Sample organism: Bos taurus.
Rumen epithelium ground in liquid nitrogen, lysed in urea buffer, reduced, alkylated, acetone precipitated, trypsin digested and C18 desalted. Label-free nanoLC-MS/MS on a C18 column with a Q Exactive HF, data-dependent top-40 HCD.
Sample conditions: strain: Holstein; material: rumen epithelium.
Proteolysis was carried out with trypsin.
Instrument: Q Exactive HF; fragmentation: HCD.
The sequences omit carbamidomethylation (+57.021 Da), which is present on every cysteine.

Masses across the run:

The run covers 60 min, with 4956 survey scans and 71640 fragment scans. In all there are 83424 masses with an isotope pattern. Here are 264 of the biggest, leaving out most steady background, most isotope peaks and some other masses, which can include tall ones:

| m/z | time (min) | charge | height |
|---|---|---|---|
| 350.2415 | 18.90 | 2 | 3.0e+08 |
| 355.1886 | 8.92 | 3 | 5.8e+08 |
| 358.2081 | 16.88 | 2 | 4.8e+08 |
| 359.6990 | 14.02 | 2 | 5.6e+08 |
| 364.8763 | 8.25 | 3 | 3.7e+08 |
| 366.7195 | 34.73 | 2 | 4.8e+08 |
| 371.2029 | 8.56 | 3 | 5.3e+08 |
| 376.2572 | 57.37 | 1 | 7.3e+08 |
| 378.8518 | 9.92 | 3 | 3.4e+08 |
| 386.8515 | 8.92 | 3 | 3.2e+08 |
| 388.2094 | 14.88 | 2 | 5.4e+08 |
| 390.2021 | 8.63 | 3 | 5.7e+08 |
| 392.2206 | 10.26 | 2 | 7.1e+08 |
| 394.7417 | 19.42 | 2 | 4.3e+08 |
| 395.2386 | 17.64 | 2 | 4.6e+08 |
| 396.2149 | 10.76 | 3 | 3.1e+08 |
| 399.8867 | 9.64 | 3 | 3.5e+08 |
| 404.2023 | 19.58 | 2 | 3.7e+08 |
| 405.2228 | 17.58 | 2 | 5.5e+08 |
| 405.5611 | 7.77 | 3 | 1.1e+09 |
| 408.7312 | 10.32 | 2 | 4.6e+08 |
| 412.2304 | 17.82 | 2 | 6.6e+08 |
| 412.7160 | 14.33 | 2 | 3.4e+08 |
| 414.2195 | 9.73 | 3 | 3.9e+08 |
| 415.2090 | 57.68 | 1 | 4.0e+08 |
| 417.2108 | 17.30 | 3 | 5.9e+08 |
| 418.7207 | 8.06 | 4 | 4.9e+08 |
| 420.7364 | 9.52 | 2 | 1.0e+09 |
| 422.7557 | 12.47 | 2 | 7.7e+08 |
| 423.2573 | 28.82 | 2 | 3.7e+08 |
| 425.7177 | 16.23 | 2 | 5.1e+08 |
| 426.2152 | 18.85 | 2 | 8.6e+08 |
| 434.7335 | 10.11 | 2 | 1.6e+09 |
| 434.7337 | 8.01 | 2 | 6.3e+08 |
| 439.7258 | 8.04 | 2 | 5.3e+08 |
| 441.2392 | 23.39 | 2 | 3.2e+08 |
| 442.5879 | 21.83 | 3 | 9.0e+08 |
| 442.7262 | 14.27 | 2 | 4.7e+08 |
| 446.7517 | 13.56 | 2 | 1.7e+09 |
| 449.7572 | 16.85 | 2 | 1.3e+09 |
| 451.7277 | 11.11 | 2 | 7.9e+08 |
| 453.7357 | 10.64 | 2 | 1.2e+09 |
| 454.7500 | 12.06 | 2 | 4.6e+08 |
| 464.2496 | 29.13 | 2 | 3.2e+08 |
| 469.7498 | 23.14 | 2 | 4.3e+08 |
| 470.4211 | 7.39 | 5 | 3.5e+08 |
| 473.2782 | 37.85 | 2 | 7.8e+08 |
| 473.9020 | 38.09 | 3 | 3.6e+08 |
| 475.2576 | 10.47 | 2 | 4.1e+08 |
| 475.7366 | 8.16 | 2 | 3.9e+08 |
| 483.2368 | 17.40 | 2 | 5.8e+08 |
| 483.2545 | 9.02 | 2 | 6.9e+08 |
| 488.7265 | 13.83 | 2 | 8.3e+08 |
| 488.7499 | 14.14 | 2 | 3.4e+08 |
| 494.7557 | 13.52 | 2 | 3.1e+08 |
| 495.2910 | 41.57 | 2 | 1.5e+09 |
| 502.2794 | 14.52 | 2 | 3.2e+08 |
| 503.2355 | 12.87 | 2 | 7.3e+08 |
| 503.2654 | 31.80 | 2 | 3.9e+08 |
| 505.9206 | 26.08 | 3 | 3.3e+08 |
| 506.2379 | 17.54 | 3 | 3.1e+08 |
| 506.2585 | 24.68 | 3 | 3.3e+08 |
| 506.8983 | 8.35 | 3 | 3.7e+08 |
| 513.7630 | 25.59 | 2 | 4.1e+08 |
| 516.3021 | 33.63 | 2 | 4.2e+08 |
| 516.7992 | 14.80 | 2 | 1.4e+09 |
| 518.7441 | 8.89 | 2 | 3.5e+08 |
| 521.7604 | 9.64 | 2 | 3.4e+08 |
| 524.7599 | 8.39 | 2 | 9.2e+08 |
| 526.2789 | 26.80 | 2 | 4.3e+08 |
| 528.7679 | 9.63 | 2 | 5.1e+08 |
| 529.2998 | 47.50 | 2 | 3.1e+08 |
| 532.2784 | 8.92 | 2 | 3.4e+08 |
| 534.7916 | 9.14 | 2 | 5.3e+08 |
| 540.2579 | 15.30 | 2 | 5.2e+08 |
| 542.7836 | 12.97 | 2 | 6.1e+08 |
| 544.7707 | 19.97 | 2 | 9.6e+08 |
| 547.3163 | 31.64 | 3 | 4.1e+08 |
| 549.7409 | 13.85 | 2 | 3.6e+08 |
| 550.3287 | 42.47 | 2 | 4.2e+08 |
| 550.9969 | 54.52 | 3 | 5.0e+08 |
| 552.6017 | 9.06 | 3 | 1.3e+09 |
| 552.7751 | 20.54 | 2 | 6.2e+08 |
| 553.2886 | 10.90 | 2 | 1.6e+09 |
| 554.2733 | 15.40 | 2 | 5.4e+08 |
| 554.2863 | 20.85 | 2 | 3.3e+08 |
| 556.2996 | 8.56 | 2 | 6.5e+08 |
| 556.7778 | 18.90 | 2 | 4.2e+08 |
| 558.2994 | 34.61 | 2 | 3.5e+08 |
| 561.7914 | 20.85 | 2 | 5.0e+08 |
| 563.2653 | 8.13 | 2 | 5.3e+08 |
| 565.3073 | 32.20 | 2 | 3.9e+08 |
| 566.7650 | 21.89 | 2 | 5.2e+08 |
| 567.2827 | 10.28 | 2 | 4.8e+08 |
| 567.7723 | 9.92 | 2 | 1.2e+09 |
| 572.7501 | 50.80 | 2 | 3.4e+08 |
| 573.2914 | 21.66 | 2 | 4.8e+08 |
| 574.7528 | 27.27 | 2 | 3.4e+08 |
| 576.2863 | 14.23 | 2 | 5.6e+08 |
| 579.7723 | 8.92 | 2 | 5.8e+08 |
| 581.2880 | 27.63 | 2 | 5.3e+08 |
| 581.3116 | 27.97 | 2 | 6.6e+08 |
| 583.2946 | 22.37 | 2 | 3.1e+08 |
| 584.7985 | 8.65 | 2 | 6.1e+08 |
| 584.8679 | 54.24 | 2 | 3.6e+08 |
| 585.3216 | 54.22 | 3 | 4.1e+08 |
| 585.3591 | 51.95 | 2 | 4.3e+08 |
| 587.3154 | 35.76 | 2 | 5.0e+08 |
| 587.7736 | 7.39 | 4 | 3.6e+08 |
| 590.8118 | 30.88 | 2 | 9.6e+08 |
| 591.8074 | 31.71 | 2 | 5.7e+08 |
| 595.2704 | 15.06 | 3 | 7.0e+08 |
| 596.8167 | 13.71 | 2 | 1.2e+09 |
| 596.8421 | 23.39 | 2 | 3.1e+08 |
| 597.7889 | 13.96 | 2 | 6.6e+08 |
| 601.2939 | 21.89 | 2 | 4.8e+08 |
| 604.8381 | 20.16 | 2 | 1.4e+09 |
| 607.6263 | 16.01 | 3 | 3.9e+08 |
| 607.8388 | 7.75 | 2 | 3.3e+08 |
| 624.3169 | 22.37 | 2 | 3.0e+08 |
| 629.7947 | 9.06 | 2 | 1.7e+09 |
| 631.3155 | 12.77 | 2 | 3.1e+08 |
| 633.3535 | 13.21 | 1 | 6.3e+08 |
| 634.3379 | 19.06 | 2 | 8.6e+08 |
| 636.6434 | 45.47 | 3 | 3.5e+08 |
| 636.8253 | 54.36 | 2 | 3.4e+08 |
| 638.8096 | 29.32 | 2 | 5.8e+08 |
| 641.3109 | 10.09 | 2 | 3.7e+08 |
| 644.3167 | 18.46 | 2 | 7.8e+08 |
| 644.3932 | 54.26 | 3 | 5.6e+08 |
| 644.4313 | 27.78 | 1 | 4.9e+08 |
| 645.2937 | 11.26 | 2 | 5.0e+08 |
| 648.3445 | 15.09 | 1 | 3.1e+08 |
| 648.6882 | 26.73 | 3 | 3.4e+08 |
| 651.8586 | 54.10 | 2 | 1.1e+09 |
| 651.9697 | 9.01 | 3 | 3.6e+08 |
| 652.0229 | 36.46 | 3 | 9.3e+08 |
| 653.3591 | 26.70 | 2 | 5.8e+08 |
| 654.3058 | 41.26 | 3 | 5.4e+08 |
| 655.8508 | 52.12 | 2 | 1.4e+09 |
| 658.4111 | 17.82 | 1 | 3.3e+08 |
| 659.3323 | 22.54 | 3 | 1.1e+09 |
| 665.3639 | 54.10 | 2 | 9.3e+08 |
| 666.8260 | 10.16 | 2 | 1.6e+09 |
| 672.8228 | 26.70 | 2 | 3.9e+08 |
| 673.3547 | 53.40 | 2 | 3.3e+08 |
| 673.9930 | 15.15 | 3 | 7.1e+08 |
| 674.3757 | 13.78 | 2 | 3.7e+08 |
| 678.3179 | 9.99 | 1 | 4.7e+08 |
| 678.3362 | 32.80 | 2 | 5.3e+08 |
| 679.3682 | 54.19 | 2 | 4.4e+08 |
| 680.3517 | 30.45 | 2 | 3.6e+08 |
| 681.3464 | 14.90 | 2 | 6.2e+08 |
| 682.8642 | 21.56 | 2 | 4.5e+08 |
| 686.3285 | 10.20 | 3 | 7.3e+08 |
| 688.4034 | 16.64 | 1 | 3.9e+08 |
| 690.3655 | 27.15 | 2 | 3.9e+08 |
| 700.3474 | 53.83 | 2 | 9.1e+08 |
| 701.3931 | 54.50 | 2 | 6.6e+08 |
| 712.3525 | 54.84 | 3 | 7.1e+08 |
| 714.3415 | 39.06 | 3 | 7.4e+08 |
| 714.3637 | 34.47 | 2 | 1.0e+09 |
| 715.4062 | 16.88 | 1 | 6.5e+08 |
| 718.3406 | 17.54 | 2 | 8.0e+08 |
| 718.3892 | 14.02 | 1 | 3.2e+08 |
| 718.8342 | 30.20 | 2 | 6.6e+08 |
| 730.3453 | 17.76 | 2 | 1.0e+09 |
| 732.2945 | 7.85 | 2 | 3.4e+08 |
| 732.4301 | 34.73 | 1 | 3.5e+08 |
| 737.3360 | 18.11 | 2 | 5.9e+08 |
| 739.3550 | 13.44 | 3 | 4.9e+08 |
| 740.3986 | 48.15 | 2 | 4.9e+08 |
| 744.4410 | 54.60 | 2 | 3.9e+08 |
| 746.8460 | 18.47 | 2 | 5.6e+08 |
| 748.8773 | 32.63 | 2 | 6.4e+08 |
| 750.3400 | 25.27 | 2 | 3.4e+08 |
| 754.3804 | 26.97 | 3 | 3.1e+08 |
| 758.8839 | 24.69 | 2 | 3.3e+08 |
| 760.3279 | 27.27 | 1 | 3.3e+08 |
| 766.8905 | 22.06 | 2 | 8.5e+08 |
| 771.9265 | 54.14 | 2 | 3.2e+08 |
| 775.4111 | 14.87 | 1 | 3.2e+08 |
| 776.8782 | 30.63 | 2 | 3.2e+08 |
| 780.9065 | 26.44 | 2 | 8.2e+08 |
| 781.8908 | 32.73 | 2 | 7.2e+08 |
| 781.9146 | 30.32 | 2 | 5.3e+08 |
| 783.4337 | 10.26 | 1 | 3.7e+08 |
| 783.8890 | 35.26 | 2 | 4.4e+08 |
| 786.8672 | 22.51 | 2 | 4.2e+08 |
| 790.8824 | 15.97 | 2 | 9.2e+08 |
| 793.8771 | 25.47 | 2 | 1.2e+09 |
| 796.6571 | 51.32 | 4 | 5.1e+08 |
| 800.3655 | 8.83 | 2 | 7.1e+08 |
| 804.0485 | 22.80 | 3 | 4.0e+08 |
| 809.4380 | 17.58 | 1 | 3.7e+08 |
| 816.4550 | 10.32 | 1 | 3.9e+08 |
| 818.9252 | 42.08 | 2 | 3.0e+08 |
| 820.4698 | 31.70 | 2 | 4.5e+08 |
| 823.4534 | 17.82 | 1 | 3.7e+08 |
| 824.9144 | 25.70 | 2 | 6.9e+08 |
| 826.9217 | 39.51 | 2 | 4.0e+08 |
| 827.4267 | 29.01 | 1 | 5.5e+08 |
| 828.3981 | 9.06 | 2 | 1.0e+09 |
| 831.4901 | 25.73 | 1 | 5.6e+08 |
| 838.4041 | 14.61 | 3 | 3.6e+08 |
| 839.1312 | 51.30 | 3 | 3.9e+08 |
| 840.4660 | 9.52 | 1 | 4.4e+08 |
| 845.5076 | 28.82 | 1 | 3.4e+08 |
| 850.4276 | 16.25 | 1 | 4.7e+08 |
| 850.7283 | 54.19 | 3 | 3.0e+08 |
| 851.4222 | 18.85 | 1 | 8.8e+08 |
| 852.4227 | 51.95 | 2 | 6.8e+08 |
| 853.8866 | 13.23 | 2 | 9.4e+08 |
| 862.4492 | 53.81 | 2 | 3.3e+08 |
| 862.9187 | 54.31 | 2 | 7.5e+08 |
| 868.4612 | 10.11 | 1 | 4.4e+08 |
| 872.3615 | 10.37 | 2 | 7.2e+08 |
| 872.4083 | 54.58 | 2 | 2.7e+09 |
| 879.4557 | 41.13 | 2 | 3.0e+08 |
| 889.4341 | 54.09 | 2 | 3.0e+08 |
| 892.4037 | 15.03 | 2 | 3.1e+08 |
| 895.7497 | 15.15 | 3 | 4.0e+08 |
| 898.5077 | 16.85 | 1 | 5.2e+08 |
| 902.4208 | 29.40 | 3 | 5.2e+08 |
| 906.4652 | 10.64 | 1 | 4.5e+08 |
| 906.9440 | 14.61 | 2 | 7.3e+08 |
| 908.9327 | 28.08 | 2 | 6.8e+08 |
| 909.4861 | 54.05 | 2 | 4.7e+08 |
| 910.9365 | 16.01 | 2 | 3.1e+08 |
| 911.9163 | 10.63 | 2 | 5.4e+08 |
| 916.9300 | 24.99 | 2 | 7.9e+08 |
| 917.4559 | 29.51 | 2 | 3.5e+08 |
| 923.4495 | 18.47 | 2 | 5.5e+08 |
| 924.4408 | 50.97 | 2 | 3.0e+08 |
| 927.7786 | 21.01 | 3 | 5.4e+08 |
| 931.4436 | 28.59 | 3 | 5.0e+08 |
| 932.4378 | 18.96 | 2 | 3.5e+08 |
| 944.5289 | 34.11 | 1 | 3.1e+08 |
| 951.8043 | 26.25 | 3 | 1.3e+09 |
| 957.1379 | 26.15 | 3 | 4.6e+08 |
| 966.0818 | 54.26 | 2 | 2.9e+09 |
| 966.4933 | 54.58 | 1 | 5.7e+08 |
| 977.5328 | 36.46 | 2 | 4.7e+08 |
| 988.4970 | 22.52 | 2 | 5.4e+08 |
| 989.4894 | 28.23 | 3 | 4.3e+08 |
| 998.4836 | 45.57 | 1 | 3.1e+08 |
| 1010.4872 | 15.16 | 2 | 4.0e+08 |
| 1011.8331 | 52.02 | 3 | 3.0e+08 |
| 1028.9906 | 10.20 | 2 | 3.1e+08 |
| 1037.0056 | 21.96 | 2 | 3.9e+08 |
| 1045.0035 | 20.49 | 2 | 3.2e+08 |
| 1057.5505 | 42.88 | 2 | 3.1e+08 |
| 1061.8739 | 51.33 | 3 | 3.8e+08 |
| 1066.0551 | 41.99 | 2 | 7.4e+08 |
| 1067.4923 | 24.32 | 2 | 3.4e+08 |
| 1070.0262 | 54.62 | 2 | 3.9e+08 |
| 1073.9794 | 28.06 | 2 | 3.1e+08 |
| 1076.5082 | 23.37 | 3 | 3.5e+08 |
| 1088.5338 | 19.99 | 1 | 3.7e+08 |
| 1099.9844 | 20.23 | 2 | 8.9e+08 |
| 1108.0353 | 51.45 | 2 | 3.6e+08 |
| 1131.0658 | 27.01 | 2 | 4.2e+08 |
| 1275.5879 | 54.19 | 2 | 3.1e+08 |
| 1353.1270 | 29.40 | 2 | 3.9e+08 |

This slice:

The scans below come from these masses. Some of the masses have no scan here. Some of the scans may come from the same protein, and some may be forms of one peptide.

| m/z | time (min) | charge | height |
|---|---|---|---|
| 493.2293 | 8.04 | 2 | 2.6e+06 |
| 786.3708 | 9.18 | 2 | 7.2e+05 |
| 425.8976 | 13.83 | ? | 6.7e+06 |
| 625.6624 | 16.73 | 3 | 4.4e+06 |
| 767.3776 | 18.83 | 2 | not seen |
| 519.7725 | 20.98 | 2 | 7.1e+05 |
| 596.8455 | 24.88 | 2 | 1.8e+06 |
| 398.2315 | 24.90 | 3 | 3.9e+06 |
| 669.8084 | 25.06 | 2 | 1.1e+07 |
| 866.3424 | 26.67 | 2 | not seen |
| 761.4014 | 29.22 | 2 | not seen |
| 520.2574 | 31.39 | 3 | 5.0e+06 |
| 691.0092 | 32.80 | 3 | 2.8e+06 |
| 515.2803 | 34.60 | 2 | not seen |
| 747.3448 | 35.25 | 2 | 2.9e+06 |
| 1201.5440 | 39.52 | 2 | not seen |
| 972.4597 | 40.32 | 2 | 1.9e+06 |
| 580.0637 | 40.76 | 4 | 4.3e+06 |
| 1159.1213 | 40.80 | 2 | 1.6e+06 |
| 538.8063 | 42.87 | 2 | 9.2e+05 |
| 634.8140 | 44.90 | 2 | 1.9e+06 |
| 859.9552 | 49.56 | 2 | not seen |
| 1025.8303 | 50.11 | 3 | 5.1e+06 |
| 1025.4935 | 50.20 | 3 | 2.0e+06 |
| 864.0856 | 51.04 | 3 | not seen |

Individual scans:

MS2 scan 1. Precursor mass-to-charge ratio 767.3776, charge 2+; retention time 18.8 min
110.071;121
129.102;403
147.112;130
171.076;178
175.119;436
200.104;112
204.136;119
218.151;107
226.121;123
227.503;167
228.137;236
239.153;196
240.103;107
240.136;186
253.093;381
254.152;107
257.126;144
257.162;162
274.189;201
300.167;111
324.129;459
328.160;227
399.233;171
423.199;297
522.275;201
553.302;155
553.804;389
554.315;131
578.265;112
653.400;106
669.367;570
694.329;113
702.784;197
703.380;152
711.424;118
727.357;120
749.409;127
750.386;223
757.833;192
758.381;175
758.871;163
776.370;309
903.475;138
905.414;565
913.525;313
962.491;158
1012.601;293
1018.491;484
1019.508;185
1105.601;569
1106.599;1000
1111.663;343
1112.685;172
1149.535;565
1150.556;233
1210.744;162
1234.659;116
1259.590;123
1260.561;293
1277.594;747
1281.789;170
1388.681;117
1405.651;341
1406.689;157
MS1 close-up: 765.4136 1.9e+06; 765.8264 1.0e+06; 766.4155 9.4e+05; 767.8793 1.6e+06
Marked peaks: 175.119 -> y1 +R, 274.189 -> y2 +V, 776.370 -> y6, 905.414 -> y7 +E, 1018.491 -> y8 +L, 1149.535 -> y9 +M, 1277.594 -> y10 +Q, 1405.651 -> y11 +Q, 257.162 -> b2 +KQ, 758.381 -> b6, 1260.561 -> b10, 1259.590 -> y10-H2O, 694.329 -> y11-H2O^2, 239.153 -> b2-H2O, 240.136 -> b2-NH3, 758.871 -> prec-NH3^2
Hits:
1) KQQMLENQMEVR, firm
Protein: Spectrin beta chain (SPTBN1, A0A3Q1MXU7)

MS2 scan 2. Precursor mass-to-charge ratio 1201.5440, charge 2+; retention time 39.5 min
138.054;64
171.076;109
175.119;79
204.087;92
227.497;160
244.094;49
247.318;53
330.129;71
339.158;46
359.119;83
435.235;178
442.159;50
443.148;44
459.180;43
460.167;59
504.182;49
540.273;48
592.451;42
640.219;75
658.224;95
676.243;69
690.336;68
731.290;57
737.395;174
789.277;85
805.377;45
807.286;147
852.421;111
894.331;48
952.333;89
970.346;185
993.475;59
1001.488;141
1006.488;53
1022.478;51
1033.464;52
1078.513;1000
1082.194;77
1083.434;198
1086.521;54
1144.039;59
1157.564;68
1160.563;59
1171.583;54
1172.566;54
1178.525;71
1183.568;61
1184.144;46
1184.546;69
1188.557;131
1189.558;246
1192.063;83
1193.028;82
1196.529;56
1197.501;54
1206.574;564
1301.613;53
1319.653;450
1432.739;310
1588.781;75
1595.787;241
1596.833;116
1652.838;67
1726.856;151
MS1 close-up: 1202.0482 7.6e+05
Marked peaks: 175.119 -> y1 +R, 435.235 -> y3 +PY, 737.395 -> y6 +SSK, 852.421 -> y7 +D, 1078.513 -> y9 +PE, 1206.574 -> y10 +Q, 1319.653 -> y11 +I, 1432.739 -> y12 +L, 1595.787 -> y13 +Y, 1726.856 -> y14 +M, 1022.478 -> y17^2 +TSE, 1144.039 -> y20^2 +GGE, 359.119 -> b4, 460.167 -> b5 +T, 676.243 -> b7 +SE, 807.286 -> b8 +M, 970.346 -> b9 +Y, 1083.434 -> b10 +L, 1196.529 -> b11 +I, 1188.557 -> y10-H2O, 1189.558 -> y10-NH3, 442.159 -> b5-H2O, 443.148 -> b5-NH3, 658.224 -> b7-H2O, 789.277 -> b8-H2O, 952.333 -> b9-H2O, 1193.028 -> prec-NH3^2, 244.094 -> internal GGE
Hits:
1) N(+0.98)GGETSEMYLIQPEDSSKPYR, firm
Protein: a variant or close relative of Fibrinogen beta chain (FGB, P02676)

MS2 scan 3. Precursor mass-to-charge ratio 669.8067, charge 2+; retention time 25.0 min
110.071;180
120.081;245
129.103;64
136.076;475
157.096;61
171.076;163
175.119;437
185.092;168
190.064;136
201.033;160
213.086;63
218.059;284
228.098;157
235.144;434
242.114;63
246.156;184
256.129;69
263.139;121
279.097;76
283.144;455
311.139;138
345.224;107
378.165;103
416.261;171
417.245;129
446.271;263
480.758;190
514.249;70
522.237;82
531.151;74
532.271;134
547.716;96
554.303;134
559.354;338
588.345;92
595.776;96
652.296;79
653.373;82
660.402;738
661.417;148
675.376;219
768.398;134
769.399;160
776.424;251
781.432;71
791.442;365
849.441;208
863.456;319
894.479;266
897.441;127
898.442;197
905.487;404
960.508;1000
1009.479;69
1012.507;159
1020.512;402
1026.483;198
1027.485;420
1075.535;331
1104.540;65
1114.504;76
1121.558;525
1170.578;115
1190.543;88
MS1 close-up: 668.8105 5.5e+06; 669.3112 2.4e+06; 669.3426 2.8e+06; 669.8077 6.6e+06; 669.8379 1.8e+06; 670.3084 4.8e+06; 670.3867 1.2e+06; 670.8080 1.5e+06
Marked peaks: 175.119 -> y1 +R, 246.156 -> y2 +A, 345.224 -> y3 +V, 446.271 -> y4 +T, 559.354 -> y5 +L, 660.402 -> y6 +T, 791.442 -> y7 +M, 905.487 -> y8 +N, 1020.512 -> y9 +D, 1121.558 -> y10 +T, 218.059 -> b2 +GC, 1104.540 -> y10-NH3, 531.151 -> b5-NH3, 190.064 -> a2
Hits:
1) GCTDNMTLTVAR, firm
Protein: PDZ and LIM domain protein 1 (PDLIM1, Q5E9E1)
Probably mixed in: VYDPSTSSLNVR [z=2] - 263.139 -> b2, 378.165 -> b3, 588.345 -> y5, 675.376 -> y6, 776.424 -> y7, 863.456 -> y8, 960.508 -> y9, 1075.535 -> y10

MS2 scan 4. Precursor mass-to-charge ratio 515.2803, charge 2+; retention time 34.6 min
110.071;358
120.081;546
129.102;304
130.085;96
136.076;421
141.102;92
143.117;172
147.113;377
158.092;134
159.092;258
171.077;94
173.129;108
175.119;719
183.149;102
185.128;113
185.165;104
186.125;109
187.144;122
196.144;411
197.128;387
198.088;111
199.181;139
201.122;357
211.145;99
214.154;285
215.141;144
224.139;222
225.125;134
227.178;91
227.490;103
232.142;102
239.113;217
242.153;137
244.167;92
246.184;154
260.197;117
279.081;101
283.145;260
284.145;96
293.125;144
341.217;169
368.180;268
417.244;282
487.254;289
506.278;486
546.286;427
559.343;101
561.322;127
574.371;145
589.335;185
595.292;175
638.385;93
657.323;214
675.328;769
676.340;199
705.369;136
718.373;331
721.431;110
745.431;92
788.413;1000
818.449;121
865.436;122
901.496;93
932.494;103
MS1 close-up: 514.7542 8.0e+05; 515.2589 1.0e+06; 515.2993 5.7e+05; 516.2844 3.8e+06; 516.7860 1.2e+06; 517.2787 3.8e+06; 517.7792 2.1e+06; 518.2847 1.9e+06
Marked peaks: 175.119 -> y1 +R, 417.244 -> y3 +LE, 546.286 -> y4 +E, 675.328 -> y5 +E, 788.413 -> y6 +L, 901.496 -> y7 +L, 242.153 -> b2 +QL, 158.092 -> y1-NH3, 657.323 -> y5-H2O, 224.139 -> b2-H2O, 225.125 -> b2-NH3, 214.154 -> a2, 506.278 -> prec-H2O^2
Hits:
1) QLLEELER, good
Protein: Arginine and glutamate-rich protein 1 (ARGLU1, Q2TA42)

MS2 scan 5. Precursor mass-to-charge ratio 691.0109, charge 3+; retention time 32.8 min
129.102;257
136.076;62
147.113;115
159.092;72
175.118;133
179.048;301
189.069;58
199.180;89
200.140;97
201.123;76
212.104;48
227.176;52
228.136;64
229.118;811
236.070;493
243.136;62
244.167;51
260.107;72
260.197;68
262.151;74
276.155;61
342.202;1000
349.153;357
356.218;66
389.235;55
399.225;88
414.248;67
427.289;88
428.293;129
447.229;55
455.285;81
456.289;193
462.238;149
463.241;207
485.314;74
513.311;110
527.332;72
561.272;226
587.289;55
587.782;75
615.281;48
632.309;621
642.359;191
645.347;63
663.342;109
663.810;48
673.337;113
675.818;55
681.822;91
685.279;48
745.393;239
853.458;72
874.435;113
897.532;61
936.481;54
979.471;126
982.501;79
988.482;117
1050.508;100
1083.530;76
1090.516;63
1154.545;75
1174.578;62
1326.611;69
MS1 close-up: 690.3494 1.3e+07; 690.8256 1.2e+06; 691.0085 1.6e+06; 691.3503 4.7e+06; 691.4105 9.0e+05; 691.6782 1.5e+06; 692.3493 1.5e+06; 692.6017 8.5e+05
Marked peaks: 175.118 -> y1 +R, 262.151 -> y2 +S, 447.229 -> y4 +AN, 561.272 -> y5 +N, 632.309 -> y6 +A, 745.393 -> y7 +I, 874.435 -> y8 +E, 988.482 -> y9 +N, 414.248 -> b3 +KVW, 527.332 -> b4 +L, 642.359 -> b5 +D, 853.458 -> b7 +PN, 982.501 -> b8 +E, 615.281 -> y6-NH3, 685.279 -> internal PNETNE, 159.092 -> imm. W
Hits:
1) KVWLDPNETNEIANANSR, firm
Protein: Large ribosomal subunit protein eL19 (RPL19, Q3T0W9)

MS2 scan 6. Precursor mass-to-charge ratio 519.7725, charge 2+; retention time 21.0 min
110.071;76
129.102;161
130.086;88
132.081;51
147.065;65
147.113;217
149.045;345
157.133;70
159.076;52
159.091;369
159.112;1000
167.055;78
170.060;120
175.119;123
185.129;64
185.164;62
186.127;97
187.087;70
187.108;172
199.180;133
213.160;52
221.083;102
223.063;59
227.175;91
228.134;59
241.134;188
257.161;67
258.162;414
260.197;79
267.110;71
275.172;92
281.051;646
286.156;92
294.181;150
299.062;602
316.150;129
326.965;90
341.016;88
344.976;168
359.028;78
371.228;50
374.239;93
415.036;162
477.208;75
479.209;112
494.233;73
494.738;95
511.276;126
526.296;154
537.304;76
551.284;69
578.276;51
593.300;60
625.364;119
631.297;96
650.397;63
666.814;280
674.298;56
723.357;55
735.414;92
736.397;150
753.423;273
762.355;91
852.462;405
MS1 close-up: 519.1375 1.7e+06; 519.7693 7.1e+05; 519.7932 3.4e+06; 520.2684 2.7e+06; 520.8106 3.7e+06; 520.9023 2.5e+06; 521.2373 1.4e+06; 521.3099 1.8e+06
Marked peaks: 147.113 -> y1 +K, 275.172 -> y2 +Q, 374.239 -> y3 +V, 537.304 -> y4 +Y, 187.108 -> b2 +SV, 129.102 -> y1-H2O, 130.086 -> y1-NH3, 257.161 -> y2-H2O, 159.112 -> a2, 316.150 -> internal SDL
Hits:
1) SVSDLYVQK, good
Protein: Serpin family D member 1 (SERPIND1, F6R4P6)

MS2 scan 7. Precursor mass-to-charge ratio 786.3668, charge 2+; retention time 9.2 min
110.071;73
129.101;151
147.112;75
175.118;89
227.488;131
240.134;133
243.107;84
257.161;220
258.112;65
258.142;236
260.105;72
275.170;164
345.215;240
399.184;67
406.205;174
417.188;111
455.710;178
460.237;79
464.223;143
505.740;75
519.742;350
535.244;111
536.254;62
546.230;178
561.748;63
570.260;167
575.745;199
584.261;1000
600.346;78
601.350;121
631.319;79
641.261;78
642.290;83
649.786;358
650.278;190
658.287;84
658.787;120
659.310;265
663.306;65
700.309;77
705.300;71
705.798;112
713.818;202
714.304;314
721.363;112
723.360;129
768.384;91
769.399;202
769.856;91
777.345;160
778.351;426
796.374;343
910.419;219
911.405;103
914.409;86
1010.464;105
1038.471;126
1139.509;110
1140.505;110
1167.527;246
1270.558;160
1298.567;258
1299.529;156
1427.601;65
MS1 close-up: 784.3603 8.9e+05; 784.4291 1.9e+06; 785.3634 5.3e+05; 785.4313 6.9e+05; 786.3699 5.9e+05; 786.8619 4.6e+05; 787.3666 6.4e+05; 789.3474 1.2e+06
Compared with scan 1, this peptide measures about 37.98 Da heavier. Shared peaks include scan 1's b2 and y1. Shifted by that mass: scan 1's b6 to 796.374, b10 to 1298.567.
Marked peaks: 175.118 -> y1 +R, 658.287 -> y10^2, 257.161 -> b2 +KQ, 796.374 -> b6, 910.419 -> b7 +N, 455.710 -> b7^2, 1038.471 -> b8 +Q, 519.742 -> b8^2, 1298.567 -> b10 +ME, 649.786 -> b10^2, 713.818 -> y11-NH3^2, 240.134 -> b2-NH3, 778.351 -> b6-H2O, 641.261 -> b10-NH3^2, 1270.558 -> a10, 658.787 -> y10^2+i
Hits:
1) KQQM(+15.99)LENQMEVR and a sodium ion in place of a proton (+21.982 Da), position not fixed by the fragments, tentative
2) RDRQTHEDEQTR as its M+1 isotope, speculative
Protein: Spectrin beta chain (SPTBN1, A0A3Q1MXU7), if the peptide is right

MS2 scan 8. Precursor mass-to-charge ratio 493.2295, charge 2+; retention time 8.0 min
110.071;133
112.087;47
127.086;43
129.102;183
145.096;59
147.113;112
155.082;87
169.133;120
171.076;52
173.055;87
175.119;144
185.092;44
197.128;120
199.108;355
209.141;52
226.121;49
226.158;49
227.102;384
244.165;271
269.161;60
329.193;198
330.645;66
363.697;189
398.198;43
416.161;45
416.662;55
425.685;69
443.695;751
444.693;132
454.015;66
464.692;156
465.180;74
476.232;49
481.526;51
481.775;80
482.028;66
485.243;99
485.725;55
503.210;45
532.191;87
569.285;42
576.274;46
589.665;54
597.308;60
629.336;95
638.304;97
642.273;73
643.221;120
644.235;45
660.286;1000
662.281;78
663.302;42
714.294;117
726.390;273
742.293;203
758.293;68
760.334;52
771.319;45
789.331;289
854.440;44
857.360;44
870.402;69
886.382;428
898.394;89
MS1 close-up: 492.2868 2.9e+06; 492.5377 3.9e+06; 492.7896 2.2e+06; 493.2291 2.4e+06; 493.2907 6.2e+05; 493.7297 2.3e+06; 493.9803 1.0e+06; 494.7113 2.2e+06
Marked peaks: 147.113 -> y1 +K, 244.165 -> y2 +P, 638.304 -> y5 +PCH, 789.331 -> y6 +E(+21.98), 886.382 -> y7 +P, 443.695 -> y7^2, 197.128 -> b2 +VP, 742.293 -> b6, 129.102 -> y1-H2O, 771.319 -> y6-H2O, 169.133 -> a2, 714.294 -> a6, 643.221 -> internal PE(+21.98)PCH, 110.071 -> imm. H
Hits:
1) VPEPCHPK with a sodium ion in place of a proton (+21.982 Da); the site is not settled, good
Protein: Small proline-rich protein 3 (SPRR3, Q3ZBS5)

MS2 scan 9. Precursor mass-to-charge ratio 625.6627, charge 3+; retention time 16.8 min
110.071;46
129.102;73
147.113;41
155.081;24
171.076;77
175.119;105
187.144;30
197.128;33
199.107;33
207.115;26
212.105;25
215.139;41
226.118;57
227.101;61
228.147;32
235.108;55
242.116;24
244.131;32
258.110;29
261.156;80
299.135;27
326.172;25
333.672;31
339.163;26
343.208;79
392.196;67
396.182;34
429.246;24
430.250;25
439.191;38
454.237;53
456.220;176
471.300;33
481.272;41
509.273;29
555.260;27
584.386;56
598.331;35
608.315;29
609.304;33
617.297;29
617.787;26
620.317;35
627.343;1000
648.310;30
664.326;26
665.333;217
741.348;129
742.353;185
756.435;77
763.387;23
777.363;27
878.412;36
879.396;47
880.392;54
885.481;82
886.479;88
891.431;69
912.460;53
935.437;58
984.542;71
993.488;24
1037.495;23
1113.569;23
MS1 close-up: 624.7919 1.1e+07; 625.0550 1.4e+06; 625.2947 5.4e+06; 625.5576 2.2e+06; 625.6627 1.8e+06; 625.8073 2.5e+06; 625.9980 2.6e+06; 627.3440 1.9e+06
Marked peaks: 175.119 -> y1 +R, 343.208 -> y3 +PA, 471.300 -> y4 +K, 584.386 -> y5 +L, 756.435 -> y7 +GD, 885.481 -> y8 +E, 984.542 -> y9 +V, 1113.569 -> y10 +E, 228.147 -> b2 +AR, 454.237 -> b4 +PE, 665.333 -> b6 +PN, 891.431 -> b8 +PE, 648.310 -> b6-NH3, 326.172 -> internal PEV, 886.479 -> y8+i
Hits:
1) ARPEPNPEVEGDLKPAR, firm
Protein: NADH dehydrogenase [ubiquinone] 1 alpha subcomplex subunit 8 (NDUFA8, P42029)

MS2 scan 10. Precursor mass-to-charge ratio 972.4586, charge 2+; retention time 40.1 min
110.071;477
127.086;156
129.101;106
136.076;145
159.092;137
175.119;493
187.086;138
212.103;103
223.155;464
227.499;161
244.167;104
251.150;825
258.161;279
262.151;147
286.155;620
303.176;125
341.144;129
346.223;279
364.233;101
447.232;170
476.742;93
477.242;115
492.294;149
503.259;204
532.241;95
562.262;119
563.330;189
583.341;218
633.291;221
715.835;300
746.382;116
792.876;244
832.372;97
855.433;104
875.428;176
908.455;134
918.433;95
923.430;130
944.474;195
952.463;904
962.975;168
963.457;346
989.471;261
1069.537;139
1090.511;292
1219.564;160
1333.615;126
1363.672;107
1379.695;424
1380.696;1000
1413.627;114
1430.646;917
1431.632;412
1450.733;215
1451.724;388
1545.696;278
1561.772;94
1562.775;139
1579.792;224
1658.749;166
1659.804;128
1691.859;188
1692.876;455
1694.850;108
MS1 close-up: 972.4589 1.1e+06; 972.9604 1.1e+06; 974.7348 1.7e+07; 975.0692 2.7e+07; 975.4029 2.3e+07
Compared with scan 5, this peptide measures about 127.11 Da lighter. Shared peaks include scan 5's y1, y2 and y4.
Marked peaks: 175.119 -> y1 +R, 262.151 -> y2 +S, 447.232 -> y4 +AN, 562.262 -> y5 +N(+0.98), 633.291 -> y6 +A, 746.382 -> y7 +I, 875.428 -> y8 +E, 989.471 -> y9 +N, 1090.511 -> y10 +T, 1219.564 -> y11 +E, 1333.615 -> y12 +N, 1430.646 -> y13 +P, 715.835 -> y13^2, 1545.696 -> y14 +D, 1658.749 -> y15 +L, 286.155 -> b2 +VW, 1413.627 -> y13-NH3, 258.161 -> a2, 963.457 -> prec-H2O^2, 341.144 -> internal PNE, 159.092 -> imm. W
Hits:
1) VWLDPNETNEIAN(+0.98)ANSR, firm
Protein: Large ribosomal subunit protein eL19 (RPL19, Q3T0W9)

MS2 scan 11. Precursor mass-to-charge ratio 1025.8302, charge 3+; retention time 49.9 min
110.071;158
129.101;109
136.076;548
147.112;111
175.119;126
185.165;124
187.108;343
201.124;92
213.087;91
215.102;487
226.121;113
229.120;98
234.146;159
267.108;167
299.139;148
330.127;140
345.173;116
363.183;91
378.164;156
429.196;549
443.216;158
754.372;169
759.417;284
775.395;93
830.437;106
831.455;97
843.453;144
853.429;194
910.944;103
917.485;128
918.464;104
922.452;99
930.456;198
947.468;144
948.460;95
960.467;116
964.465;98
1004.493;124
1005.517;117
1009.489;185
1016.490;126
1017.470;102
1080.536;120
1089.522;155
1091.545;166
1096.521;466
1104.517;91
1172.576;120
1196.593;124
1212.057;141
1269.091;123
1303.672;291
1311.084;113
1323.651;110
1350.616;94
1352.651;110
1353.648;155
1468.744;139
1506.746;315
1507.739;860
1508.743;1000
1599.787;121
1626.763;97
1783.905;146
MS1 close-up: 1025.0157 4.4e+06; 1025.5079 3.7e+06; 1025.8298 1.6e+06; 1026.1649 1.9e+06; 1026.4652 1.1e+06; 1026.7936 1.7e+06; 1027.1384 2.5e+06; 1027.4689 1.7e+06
Marked peaks: 147.112 -> y1 +K, 234.146 -> y2 +S, 363.183 -> y3 +E, 775.395 -> y7, 922.452 -> y8 +F, 1009.489 -> y9 +S, 1096.521 -> y10 +S, 1323.651 -> y12 +NI, 1626.763 -> y15 +SSE, 947.468 -> b8, 1172.576 -> b11 +PAG, 129.101 -> y1-H2O, 345.173 -> y3-H2O, 185.165 -> a2, 136.076 -> imm. Y
Hits:
1) VITNQYNNPAGLYSSENISSFNNALESK as its M+1 isotope, good
Protein: PDZ and LIM domain protein 1 (PDLIM1, Q5E9E1)

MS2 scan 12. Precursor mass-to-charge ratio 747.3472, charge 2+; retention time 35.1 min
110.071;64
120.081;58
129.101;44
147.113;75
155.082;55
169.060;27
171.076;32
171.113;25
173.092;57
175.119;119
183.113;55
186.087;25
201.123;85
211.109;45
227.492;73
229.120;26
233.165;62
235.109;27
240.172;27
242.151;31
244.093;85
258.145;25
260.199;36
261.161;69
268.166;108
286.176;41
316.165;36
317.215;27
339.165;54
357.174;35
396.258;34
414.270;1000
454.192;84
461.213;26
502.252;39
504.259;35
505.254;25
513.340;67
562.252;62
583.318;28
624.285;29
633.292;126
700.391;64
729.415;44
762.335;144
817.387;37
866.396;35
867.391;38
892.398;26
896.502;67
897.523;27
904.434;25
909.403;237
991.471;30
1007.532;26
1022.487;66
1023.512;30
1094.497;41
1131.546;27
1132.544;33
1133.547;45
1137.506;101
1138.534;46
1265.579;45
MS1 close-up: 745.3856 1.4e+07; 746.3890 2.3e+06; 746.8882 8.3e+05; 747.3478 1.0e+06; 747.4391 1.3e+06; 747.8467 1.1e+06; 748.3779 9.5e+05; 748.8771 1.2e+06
Marked peaks: 175.119 -> y1 +R, 461.213 -> y4 +GND, 562.252 -> y5 +T, 633.292 -> y6 +A, 762.335 -> y7 +E, 909.403 -> y8 +F, 1022.487 -> y9 +L, 1137.506 -> y10 +D, 1265.579 -> y11 +Q, 229.120 -> b2 +EV, 357.174 -> b3 +Q, 624.285 -> y11-H2O^2, 211.109 -> b2-H2O, 339.165 -> b3-H2O, 454.192 -> b4-H2O, 201.123 -> a2, 120.081 -> imm. F
Hits:
1) EVQDLFEATGNDR, firm
Protein: Protein unc-45 homolog A (UNC45A, A0AAA9T3T4)

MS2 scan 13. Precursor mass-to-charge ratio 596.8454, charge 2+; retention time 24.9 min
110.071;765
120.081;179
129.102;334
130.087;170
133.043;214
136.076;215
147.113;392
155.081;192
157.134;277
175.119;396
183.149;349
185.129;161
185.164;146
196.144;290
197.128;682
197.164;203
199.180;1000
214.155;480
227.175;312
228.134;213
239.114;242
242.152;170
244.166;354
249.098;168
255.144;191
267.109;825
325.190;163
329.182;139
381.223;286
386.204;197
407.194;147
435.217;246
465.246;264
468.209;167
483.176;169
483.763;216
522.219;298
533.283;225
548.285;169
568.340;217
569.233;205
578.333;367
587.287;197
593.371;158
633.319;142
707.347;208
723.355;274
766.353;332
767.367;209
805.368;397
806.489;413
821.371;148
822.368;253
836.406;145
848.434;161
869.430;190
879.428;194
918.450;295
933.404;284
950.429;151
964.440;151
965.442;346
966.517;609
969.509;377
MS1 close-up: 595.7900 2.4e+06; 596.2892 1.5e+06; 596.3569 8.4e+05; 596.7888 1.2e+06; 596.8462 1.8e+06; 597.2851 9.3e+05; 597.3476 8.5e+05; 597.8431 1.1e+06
Marked peaks: 147.113 -> y1 +K, 244.166 -> y2 +P, 381.223 -> y3 +H, 593.371 -> y5 +LV, 806.489 -> y8 +GGV, 966.517 -> y9 +C, 483.763 -> y9^2, 227.175 -> b2 +LL, 129.102 -> y1-H2O, 130.087 -> y1-NH3, 199.180 -> a2, 110.071 -> imm. H, 133.043 -> imm. C(cam)
Hits:
1) LLCGGVLVHPK, firm
Protein: tissue kallikrein (KLK13, F1MGR5)

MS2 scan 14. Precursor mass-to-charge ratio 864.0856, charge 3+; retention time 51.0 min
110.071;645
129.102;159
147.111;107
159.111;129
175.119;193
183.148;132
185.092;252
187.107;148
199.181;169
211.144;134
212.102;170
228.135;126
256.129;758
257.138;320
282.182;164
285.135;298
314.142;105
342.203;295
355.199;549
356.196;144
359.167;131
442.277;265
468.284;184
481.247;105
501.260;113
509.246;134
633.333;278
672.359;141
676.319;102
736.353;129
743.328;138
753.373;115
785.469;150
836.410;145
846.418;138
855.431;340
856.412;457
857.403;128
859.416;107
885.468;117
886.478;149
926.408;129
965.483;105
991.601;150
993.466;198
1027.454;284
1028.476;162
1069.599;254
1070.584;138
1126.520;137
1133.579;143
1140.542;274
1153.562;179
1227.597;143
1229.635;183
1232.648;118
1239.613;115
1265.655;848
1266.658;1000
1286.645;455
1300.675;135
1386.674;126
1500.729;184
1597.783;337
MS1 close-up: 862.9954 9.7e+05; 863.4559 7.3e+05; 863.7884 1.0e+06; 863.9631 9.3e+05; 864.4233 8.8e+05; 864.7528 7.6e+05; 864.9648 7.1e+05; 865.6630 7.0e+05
Marked peaks: 175.119 -> y1 +R, 926.408 -> y8, 1027.454 -> y9 +T, 1140.542 -> y10 +L, 1239.613 -> y11 +V, 1386.674 -> y12 +F, 1500.729 -> y13 +N, 1597.783 -> y14 +P, 1153.562 -> y21^2, 285.135 -> b2 +HF, 743.328 -> b7, 856.412 -> b8 +I, 993.466 -> b9 +H, 676.319 -> b12^2 +PNF, 859.416 -> y15-NH3^2, 257.138 -> a2, 110.071 -> imm. H
Hits:
1) HFCGGALIHPNFVLTAASCFQSR, firm
Protein: Azurocidin (AZU1, A0AAA9RU90)

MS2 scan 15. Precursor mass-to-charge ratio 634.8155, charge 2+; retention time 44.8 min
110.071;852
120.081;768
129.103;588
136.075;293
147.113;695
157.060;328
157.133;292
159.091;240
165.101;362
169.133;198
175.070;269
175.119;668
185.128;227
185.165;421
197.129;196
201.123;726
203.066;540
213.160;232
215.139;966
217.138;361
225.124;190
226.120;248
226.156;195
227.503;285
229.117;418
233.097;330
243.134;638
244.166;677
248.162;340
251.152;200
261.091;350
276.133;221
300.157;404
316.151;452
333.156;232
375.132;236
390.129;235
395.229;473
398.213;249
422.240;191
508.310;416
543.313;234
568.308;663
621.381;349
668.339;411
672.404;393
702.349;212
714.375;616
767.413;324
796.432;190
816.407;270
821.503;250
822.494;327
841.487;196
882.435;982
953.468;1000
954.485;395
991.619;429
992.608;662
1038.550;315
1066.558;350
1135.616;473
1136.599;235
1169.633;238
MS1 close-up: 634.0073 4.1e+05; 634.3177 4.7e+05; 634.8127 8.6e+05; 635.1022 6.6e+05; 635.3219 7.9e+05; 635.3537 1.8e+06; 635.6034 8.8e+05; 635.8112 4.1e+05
Marked peaks: 147.113 -> y1 +K, 248.162 -> y2 +T, 395.229 -> y3 +F, 508.310 -> y4 +L, 668.339 -> y5 +C, 767.413 -> y6 +V, 882.435 -> y7 +D, 953.468 -> y8 +A, 1066.558 -> y9 +L, 203.066 -> b2 +SD, 316.151 -> b3 +L, 129.103 -> y1-H2O, 175.070 -> a2, 300.157 -> internal DLA, 375.132 -> internal DVC, 120.081 -> imm. F
Hits:
1) SDLADVCLFTK, firm
Protein: Ribosomal L1 domain-containing protein 1 (RSL1D1, A4FV97)

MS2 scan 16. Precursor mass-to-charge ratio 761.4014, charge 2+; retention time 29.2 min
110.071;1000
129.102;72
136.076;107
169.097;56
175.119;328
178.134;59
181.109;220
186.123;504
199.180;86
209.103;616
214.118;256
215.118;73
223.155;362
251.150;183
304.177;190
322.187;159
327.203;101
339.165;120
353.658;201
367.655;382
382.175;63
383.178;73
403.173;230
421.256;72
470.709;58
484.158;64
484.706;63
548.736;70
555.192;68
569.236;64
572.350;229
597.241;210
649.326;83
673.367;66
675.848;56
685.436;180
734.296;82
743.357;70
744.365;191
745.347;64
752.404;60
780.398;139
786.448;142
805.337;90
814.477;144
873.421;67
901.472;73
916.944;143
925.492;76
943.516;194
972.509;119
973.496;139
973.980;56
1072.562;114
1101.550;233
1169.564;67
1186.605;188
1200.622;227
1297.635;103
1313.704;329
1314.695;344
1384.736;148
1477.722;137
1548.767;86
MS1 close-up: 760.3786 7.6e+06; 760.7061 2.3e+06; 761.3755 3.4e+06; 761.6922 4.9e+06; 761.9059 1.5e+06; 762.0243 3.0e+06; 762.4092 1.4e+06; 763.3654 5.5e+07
Marked peaks: 175.119 -> y1 +R, 673.367 -> y6, 786.448 -> y7 +I, 901.472 -> y8 +D, 972.509 -> y9 +A, 1101.550 -> y10 +E, 1200.622 -> y11 +V, 1313.704 -> y12 +L, 1384.736 -> y13 +A, 209.103 -> b2 +HA, 322.187 -> b3 +L, 421.256 -> b4 +V, 304.177 -> b3-H2O, 181.109 -> a2, 752.404 -> prec-H2O^2, 110.071 -> imm. H
Hits:
1) HALVEADIGIQAER, firm
Protein: Spectrin beta chain (SPTBN1, A0A3Q1MXU7)

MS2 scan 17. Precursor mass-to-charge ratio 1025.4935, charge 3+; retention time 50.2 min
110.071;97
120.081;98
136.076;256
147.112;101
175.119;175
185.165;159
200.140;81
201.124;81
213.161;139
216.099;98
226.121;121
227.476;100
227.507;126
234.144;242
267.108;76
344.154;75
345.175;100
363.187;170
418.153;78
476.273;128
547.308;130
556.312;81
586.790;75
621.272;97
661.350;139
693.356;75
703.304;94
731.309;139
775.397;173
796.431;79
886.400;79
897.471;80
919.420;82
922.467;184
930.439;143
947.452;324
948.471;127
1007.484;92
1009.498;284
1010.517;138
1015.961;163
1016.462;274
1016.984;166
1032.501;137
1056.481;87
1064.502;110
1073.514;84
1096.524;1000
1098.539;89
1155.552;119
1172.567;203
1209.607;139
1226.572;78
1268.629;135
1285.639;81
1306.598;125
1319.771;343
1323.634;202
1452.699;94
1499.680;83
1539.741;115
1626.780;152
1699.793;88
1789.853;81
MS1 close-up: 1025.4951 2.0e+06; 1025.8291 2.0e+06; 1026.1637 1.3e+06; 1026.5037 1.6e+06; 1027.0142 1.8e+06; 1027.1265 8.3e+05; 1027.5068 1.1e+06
Marked peaks: 147.112 -> y1 +K, 234.144 -> y2 +S, 363.187 -> y3 +E, 476.273 -> y4 +L, 547.308 -> y5 +A, 661.350 -> y6 +N, 775.397 -> y7 +N, 922.467 -> y8 +F, 1009.498 -> y9 +S, 1096.524 -> y10 +S, 1209.607 -> y11 +I, 1323.634 -> y12 +N, 1452.699 -> y13 +E, 1539.741 -> y14 +S, 1626.780 -> y15 +S, 1789.853 -> y16 +Y, 1064.502 -> y20^2, 213.161 -> b2 +VI, 556.312 -> b5 +TNQ, 947.452 -> b8 +YNN, 1172.567 -> b11 +PAG, 1285.639 -> b12 +L, 345.175 -> y3-H2O, 886.400 -> y16-H2O^2, 1007.484 -> y19-NH3^2, 930.439 -> b8-NH3, 1098.539 -> b10-NH3, 1155.552 -> b11-NH3, 1268.629 -> b12-NH3, 185.165 -> a2, 201.124 -> internal IS, 216.099 -> internal TN, 226.121 -> internal PAG, 344.154 -> internal TNQ, 418.153 -> internal SSEN, 120.081 -> imm. F, 136.076 -> imm. Y
Hits:
1) VITNQYNNPAGLYSSENISSFNNALESK, firm
Protein: PDZ and LIM domain protein 1 (PDLIM1, Q5E9E1)

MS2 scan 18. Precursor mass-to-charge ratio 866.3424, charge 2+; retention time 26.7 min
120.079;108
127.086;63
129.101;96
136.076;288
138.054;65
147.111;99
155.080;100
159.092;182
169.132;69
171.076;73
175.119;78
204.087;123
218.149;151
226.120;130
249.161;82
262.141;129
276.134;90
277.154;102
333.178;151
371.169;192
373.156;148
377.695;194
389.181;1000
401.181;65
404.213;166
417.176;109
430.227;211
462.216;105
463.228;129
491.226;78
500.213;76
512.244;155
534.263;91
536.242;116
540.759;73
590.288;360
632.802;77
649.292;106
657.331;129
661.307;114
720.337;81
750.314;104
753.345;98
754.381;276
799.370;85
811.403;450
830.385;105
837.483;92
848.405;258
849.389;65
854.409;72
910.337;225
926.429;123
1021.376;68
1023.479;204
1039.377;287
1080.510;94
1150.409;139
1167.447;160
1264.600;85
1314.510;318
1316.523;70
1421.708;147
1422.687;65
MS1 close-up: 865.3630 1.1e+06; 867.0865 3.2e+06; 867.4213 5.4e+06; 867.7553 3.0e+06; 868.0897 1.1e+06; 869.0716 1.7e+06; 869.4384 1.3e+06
Marked peaks: nothing assigned
Hits: unidentified

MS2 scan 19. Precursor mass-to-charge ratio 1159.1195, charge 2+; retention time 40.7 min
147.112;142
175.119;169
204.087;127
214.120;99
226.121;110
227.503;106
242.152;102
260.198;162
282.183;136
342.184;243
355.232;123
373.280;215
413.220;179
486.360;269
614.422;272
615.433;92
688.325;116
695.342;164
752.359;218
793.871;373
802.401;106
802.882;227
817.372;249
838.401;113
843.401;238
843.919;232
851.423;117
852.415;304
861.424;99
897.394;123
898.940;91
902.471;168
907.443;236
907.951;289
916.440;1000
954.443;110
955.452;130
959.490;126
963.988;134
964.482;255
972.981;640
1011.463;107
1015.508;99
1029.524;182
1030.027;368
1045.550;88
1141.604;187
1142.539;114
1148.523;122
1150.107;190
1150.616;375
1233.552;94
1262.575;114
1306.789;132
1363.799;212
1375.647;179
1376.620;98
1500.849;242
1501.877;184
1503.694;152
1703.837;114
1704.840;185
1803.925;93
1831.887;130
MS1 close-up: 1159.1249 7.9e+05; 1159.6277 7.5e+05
Marked peaks: 147.112 -> y1 +K, 260.198 -> y2 +I, 373.280 -> y3 +L, 486.360 -> y4 +L, 614.422 -> y5 +Q, 1306.789 -> y11, 1363.799 -> y12 +G, 1500.849 -> y13 +H, 902.471 -> y16^2 +STD, 342.184 -> b3 +MPL, 413.220 -> b4 +A, 817.372 -> b8, 954.443 -> b9 +H, 1011.463 -> b10 +G, 1148.523 -> b11 +H, 1262.575 -> b12 +N, 1375.647 -> b13 +L, 688.325 -> b13^2, 1503.694 -> b14 +Q, 752.359 -> b14^2, 802.882 -> b15^2 +T, 1703.837 -> b16 +V, 852.415 -> b16^2, 1831.887 -> b17 +Q, 916.440 -> b17^2, 972.981 -> b18^2 +L, 1029.524 -> b19^2 +L, 793.871 -> b15-H2O^2, 843.401 -> b16-H2O^2, 907.443 -> b17-H2O^2, 963.988 -> b18-H2O^2, 964.482 -> b18-NH3^2, 1150.107 -> prec-H2O^2, 1150.616 -> prec-NH3^2, 242.152 -> internal LQ, 282.183 -> internal PLA, 355.232 -> internal QLL, 907.951 -> b17-H2O^2+i, 955.452 -> b9+i, 1030.027 -> b19^2+i, 1704.840 -> b16+i
Hits:
1) MPLATSTDHGHNLQTVQLLIK, firm
Protein: Spectrin beta chain (SPTBN1, A0A3Q1MXU7)

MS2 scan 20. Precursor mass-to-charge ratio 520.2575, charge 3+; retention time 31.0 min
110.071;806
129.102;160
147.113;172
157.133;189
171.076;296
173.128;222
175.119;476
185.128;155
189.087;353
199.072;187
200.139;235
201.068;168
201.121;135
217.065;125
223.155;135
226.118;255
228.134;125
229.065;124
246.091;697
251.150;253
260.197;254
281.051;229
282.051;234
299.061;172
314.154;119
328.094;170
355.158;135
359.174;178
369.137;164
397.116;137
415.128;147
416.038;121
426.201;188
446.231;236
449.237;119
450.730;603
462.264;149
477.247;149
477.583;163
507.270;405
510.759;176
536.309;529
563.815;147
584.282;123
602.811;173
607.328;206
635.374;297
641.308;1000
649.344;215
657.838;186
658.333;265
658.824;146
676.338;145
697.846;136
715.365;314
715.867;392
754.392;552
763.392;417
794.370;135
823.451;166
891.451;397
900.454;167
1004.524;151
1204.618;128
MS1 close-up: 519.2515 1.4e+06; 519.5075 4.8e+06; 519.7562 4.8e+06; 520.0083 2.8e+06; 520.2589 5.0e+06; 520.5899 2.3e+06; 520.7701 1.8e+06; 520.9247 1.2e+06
Marked peaks: 175.119 -> y1 +R, 584.282 -> y5, 641.308 -> y6 +G, 754.392 -> y7 +I, 891.451 -> y8 +H, 446.231 -> y8^2, 1004.524 -> y9 +L, 1204.618 -> y11 +EA, 602.811 -> y11^2, 715.365 -> y13^2 +PQ, 477.247 -> y13^3, 355.158 -> b3 +EPQ, 657.838 -> y12-H2O^2, 658.333 -> y12-NH3^2, 900.454 -> b8-H2O, 450.730 -> b8-H2O^2, 676.338 -> internal PQEALH, 110.071 -> imm. H, 477.583 -> y13^3+i, 715.867 -> y13^2+i
Hits:
1) EPQEALHIGSAHNR, firm
Protein: PDZ and LIM domain protein 1 (PDLIM1, Q5E9E1)

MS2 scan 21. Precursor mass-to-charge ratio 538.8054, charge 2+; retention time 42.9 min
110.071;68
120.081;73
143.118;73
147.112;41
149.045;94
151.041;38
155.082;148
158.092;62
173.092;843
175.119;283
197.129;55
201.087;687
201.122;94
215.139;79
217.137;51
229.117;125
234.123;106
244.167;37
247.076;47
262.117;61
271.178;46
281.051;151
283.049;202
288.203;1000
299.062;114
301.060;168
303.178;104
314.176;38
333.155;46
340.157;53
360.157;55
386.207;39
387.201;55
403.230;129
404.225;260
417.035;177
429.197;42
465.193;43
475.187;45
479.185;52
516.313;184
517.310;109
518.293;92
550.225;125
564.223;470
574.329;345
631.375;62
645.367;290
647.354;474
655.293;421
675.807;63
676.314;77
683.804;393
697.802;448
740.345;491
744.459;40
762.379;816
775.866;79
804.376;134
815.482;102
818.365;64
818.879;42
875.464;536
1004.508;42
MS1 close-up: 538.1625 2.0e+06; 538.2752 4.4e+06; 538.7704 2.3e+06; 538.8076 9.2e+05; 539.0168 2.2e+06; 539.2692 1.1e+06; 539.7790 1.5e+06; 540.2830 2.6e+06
Marked peaks: 147.112 -> y1 +K, 518.293 -> y6, 631.375 -> y7 +L, 744.459 -> y8 +L, 262.117 -> b2 +NF, 333.155 -> b3 +A, 234.123 -> a2, 120.081 -> imm. F
Hits:
1) NFALLGVGTGK, good
Protein: Ubiquitin-like modifier-activating enzyme 6 (UBA6, A4FV03)
Probably mixed in: AEIDMLDIR [z=2] - 175.119 -> y1, 201.087 -> b2, 288.203 -> y2, 403.230 -> y3, 429.197 -> b4, 516.313 -> y4, 647.354 -> y5, 762.379 -> y6, 875.464 -> y7, 1004.508 -> y8

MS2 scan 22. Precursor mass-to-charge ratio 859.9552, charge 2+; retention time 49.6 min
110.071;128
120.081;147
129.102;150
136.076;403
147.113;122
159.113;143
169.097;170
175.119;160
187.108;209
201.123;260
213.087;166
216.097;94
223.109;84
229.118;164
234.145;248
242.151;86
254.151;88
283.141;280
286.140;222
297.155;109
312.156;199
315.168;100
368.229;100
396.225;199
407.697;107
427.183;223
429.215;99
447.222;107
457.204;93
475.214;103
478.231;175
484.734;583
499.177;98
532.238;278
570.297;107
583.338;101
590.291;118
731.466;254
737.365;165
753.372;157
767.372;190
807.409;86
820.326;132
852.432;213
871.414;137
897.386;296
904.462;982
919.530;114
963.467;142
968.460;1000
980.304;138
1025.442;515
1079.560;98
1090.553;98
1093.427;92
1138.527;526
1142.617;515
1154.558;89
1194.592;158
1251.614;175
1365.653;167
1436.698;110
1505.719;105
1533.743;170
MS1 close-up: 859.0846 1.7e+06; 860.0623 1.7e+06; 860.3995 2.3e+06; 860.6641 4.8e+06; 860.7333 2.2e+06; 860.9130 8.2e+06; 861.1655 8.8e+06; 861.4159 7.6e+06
Marked peaks: 147.113 -> y1 +K, 1142.617 -> y9, 187.108 -> b2 +VS, 315.168 -> b3 +Q, 478.231 -> b4 +Y, 129.102 -> y1-H2O, 169.097 -> b2-H2O, 297.155 -> b3-H2O, 159.113 -> a2, 136.076 -> imm. Y
Hits:
1) VSQYVPWIQETIQK, good
Protein: tissue kallikrein (KLK13, F1MGR5)

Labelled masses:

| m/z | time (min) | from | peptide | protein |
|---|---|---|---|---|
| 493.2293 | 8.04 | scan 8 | VPEPCHPK and a sodium ion in place of a proton (+21.982 Da), position not fixed by the fragments | SPRR3 |
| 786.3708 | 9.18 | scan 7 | KQQM(+15.99)LENQMEVR plus a sodium ion in place of a proton (+21.982 Da), site not determined (uncertain) | SPTBN1, if the peptide is right |
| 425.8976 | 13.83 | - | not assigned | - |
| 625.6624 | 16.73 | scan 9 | ARPEPNPEVEGDLKPAR | NDUFA8 |
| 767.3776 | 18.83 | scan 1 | KQQMLENQMEVR | SPTBN1 |
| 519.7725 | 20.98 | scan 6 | SVSDLYVQK | SERPIND1 |
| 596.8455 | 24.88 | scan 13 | LLCGGVLVHPK | KLK13 |
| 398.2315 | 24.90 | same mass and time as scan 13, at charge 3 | LLCGGVLVHPK | KLK13 |
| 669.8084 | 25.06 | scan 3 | GCTDNMTLTVAR | PDLIM1 |
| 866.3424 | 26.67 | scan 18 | not assigned | - |
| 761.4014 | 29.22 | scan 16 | HALVEADIGIQAER | SPTBN1 |
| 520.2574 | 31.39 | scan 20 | EPQEALHIGSAHNR | PDLIM1 |
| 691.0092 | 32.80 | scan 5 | KVWLDPNETNEIANANSR | RPL19 |
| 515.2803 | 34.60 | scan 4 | QLLEELER | ARGLU1 |
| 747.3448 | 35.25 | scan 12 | EVQDLFEATGNDR | UNC45A |
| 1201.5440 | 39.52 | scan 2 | N(+0.98)GGETSEMYLIQPEDSSKPYR | a variant or close relative of FGB |
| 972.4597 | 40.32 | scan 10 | VWLDPNETNEIAN(+0.98)ANSR | RPL19 |
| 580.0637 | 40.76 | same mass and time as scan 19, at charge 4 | MPLATSTDHGHNLQTVQLLIK | SPTBN1 |
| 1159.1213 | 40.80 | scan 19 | MPLATSTDHGHNLQTVQLLIK | SPTBN1 |
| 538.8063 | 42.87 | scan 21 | NFALLGVGTGK | UBA6 |
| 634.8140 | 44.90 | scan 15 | SDLADVCLFTK | RSL1D1 |
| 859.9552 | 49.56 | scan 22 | VSQYVPWIQETIQK | KLK13 |
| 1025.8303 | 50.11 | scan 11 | VITNQYNNPAGLYSSENISSFNNALESK as its M+1 isotope | PDLIM1 |
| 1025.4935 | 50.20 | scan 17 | VITNQYNNPAGLYSSENISSFNNALESK | PDLIM1 |
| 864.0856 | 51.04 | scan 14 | HFCGGALIHPNFVLTAASCFQSR | AZU1 |

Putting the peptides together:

- Scans 1, 16 and 19: 3 peptides of Spectrin beta chain (SPTBN1, A0A3Q1MXU7). These scans cover residues 570-583, 1421-1432 and 1505-1525 of its 2363 residues. Scan 7 may belong here too.
- Scans 3, 11, 17 and 20: 3 peptides of PDZ and LIM domain protein 1 (PDLIM1, Q5E9E1). These scans cover residues 72-83, 109-122 and 139-166 of its 328 residues.
- Scans 5 and 10: 2 peptides of Large ribosomal subunit protein eL19 (RPL19, Q3T0W9). These scans cover residues 21-38 of its 196 residues.
- Scans 13 and 22: 2 peptides of tissue kallikrein (KLK13, F1MGR5). These scans cover residues 60-70 and 252-265 of its 278 residues.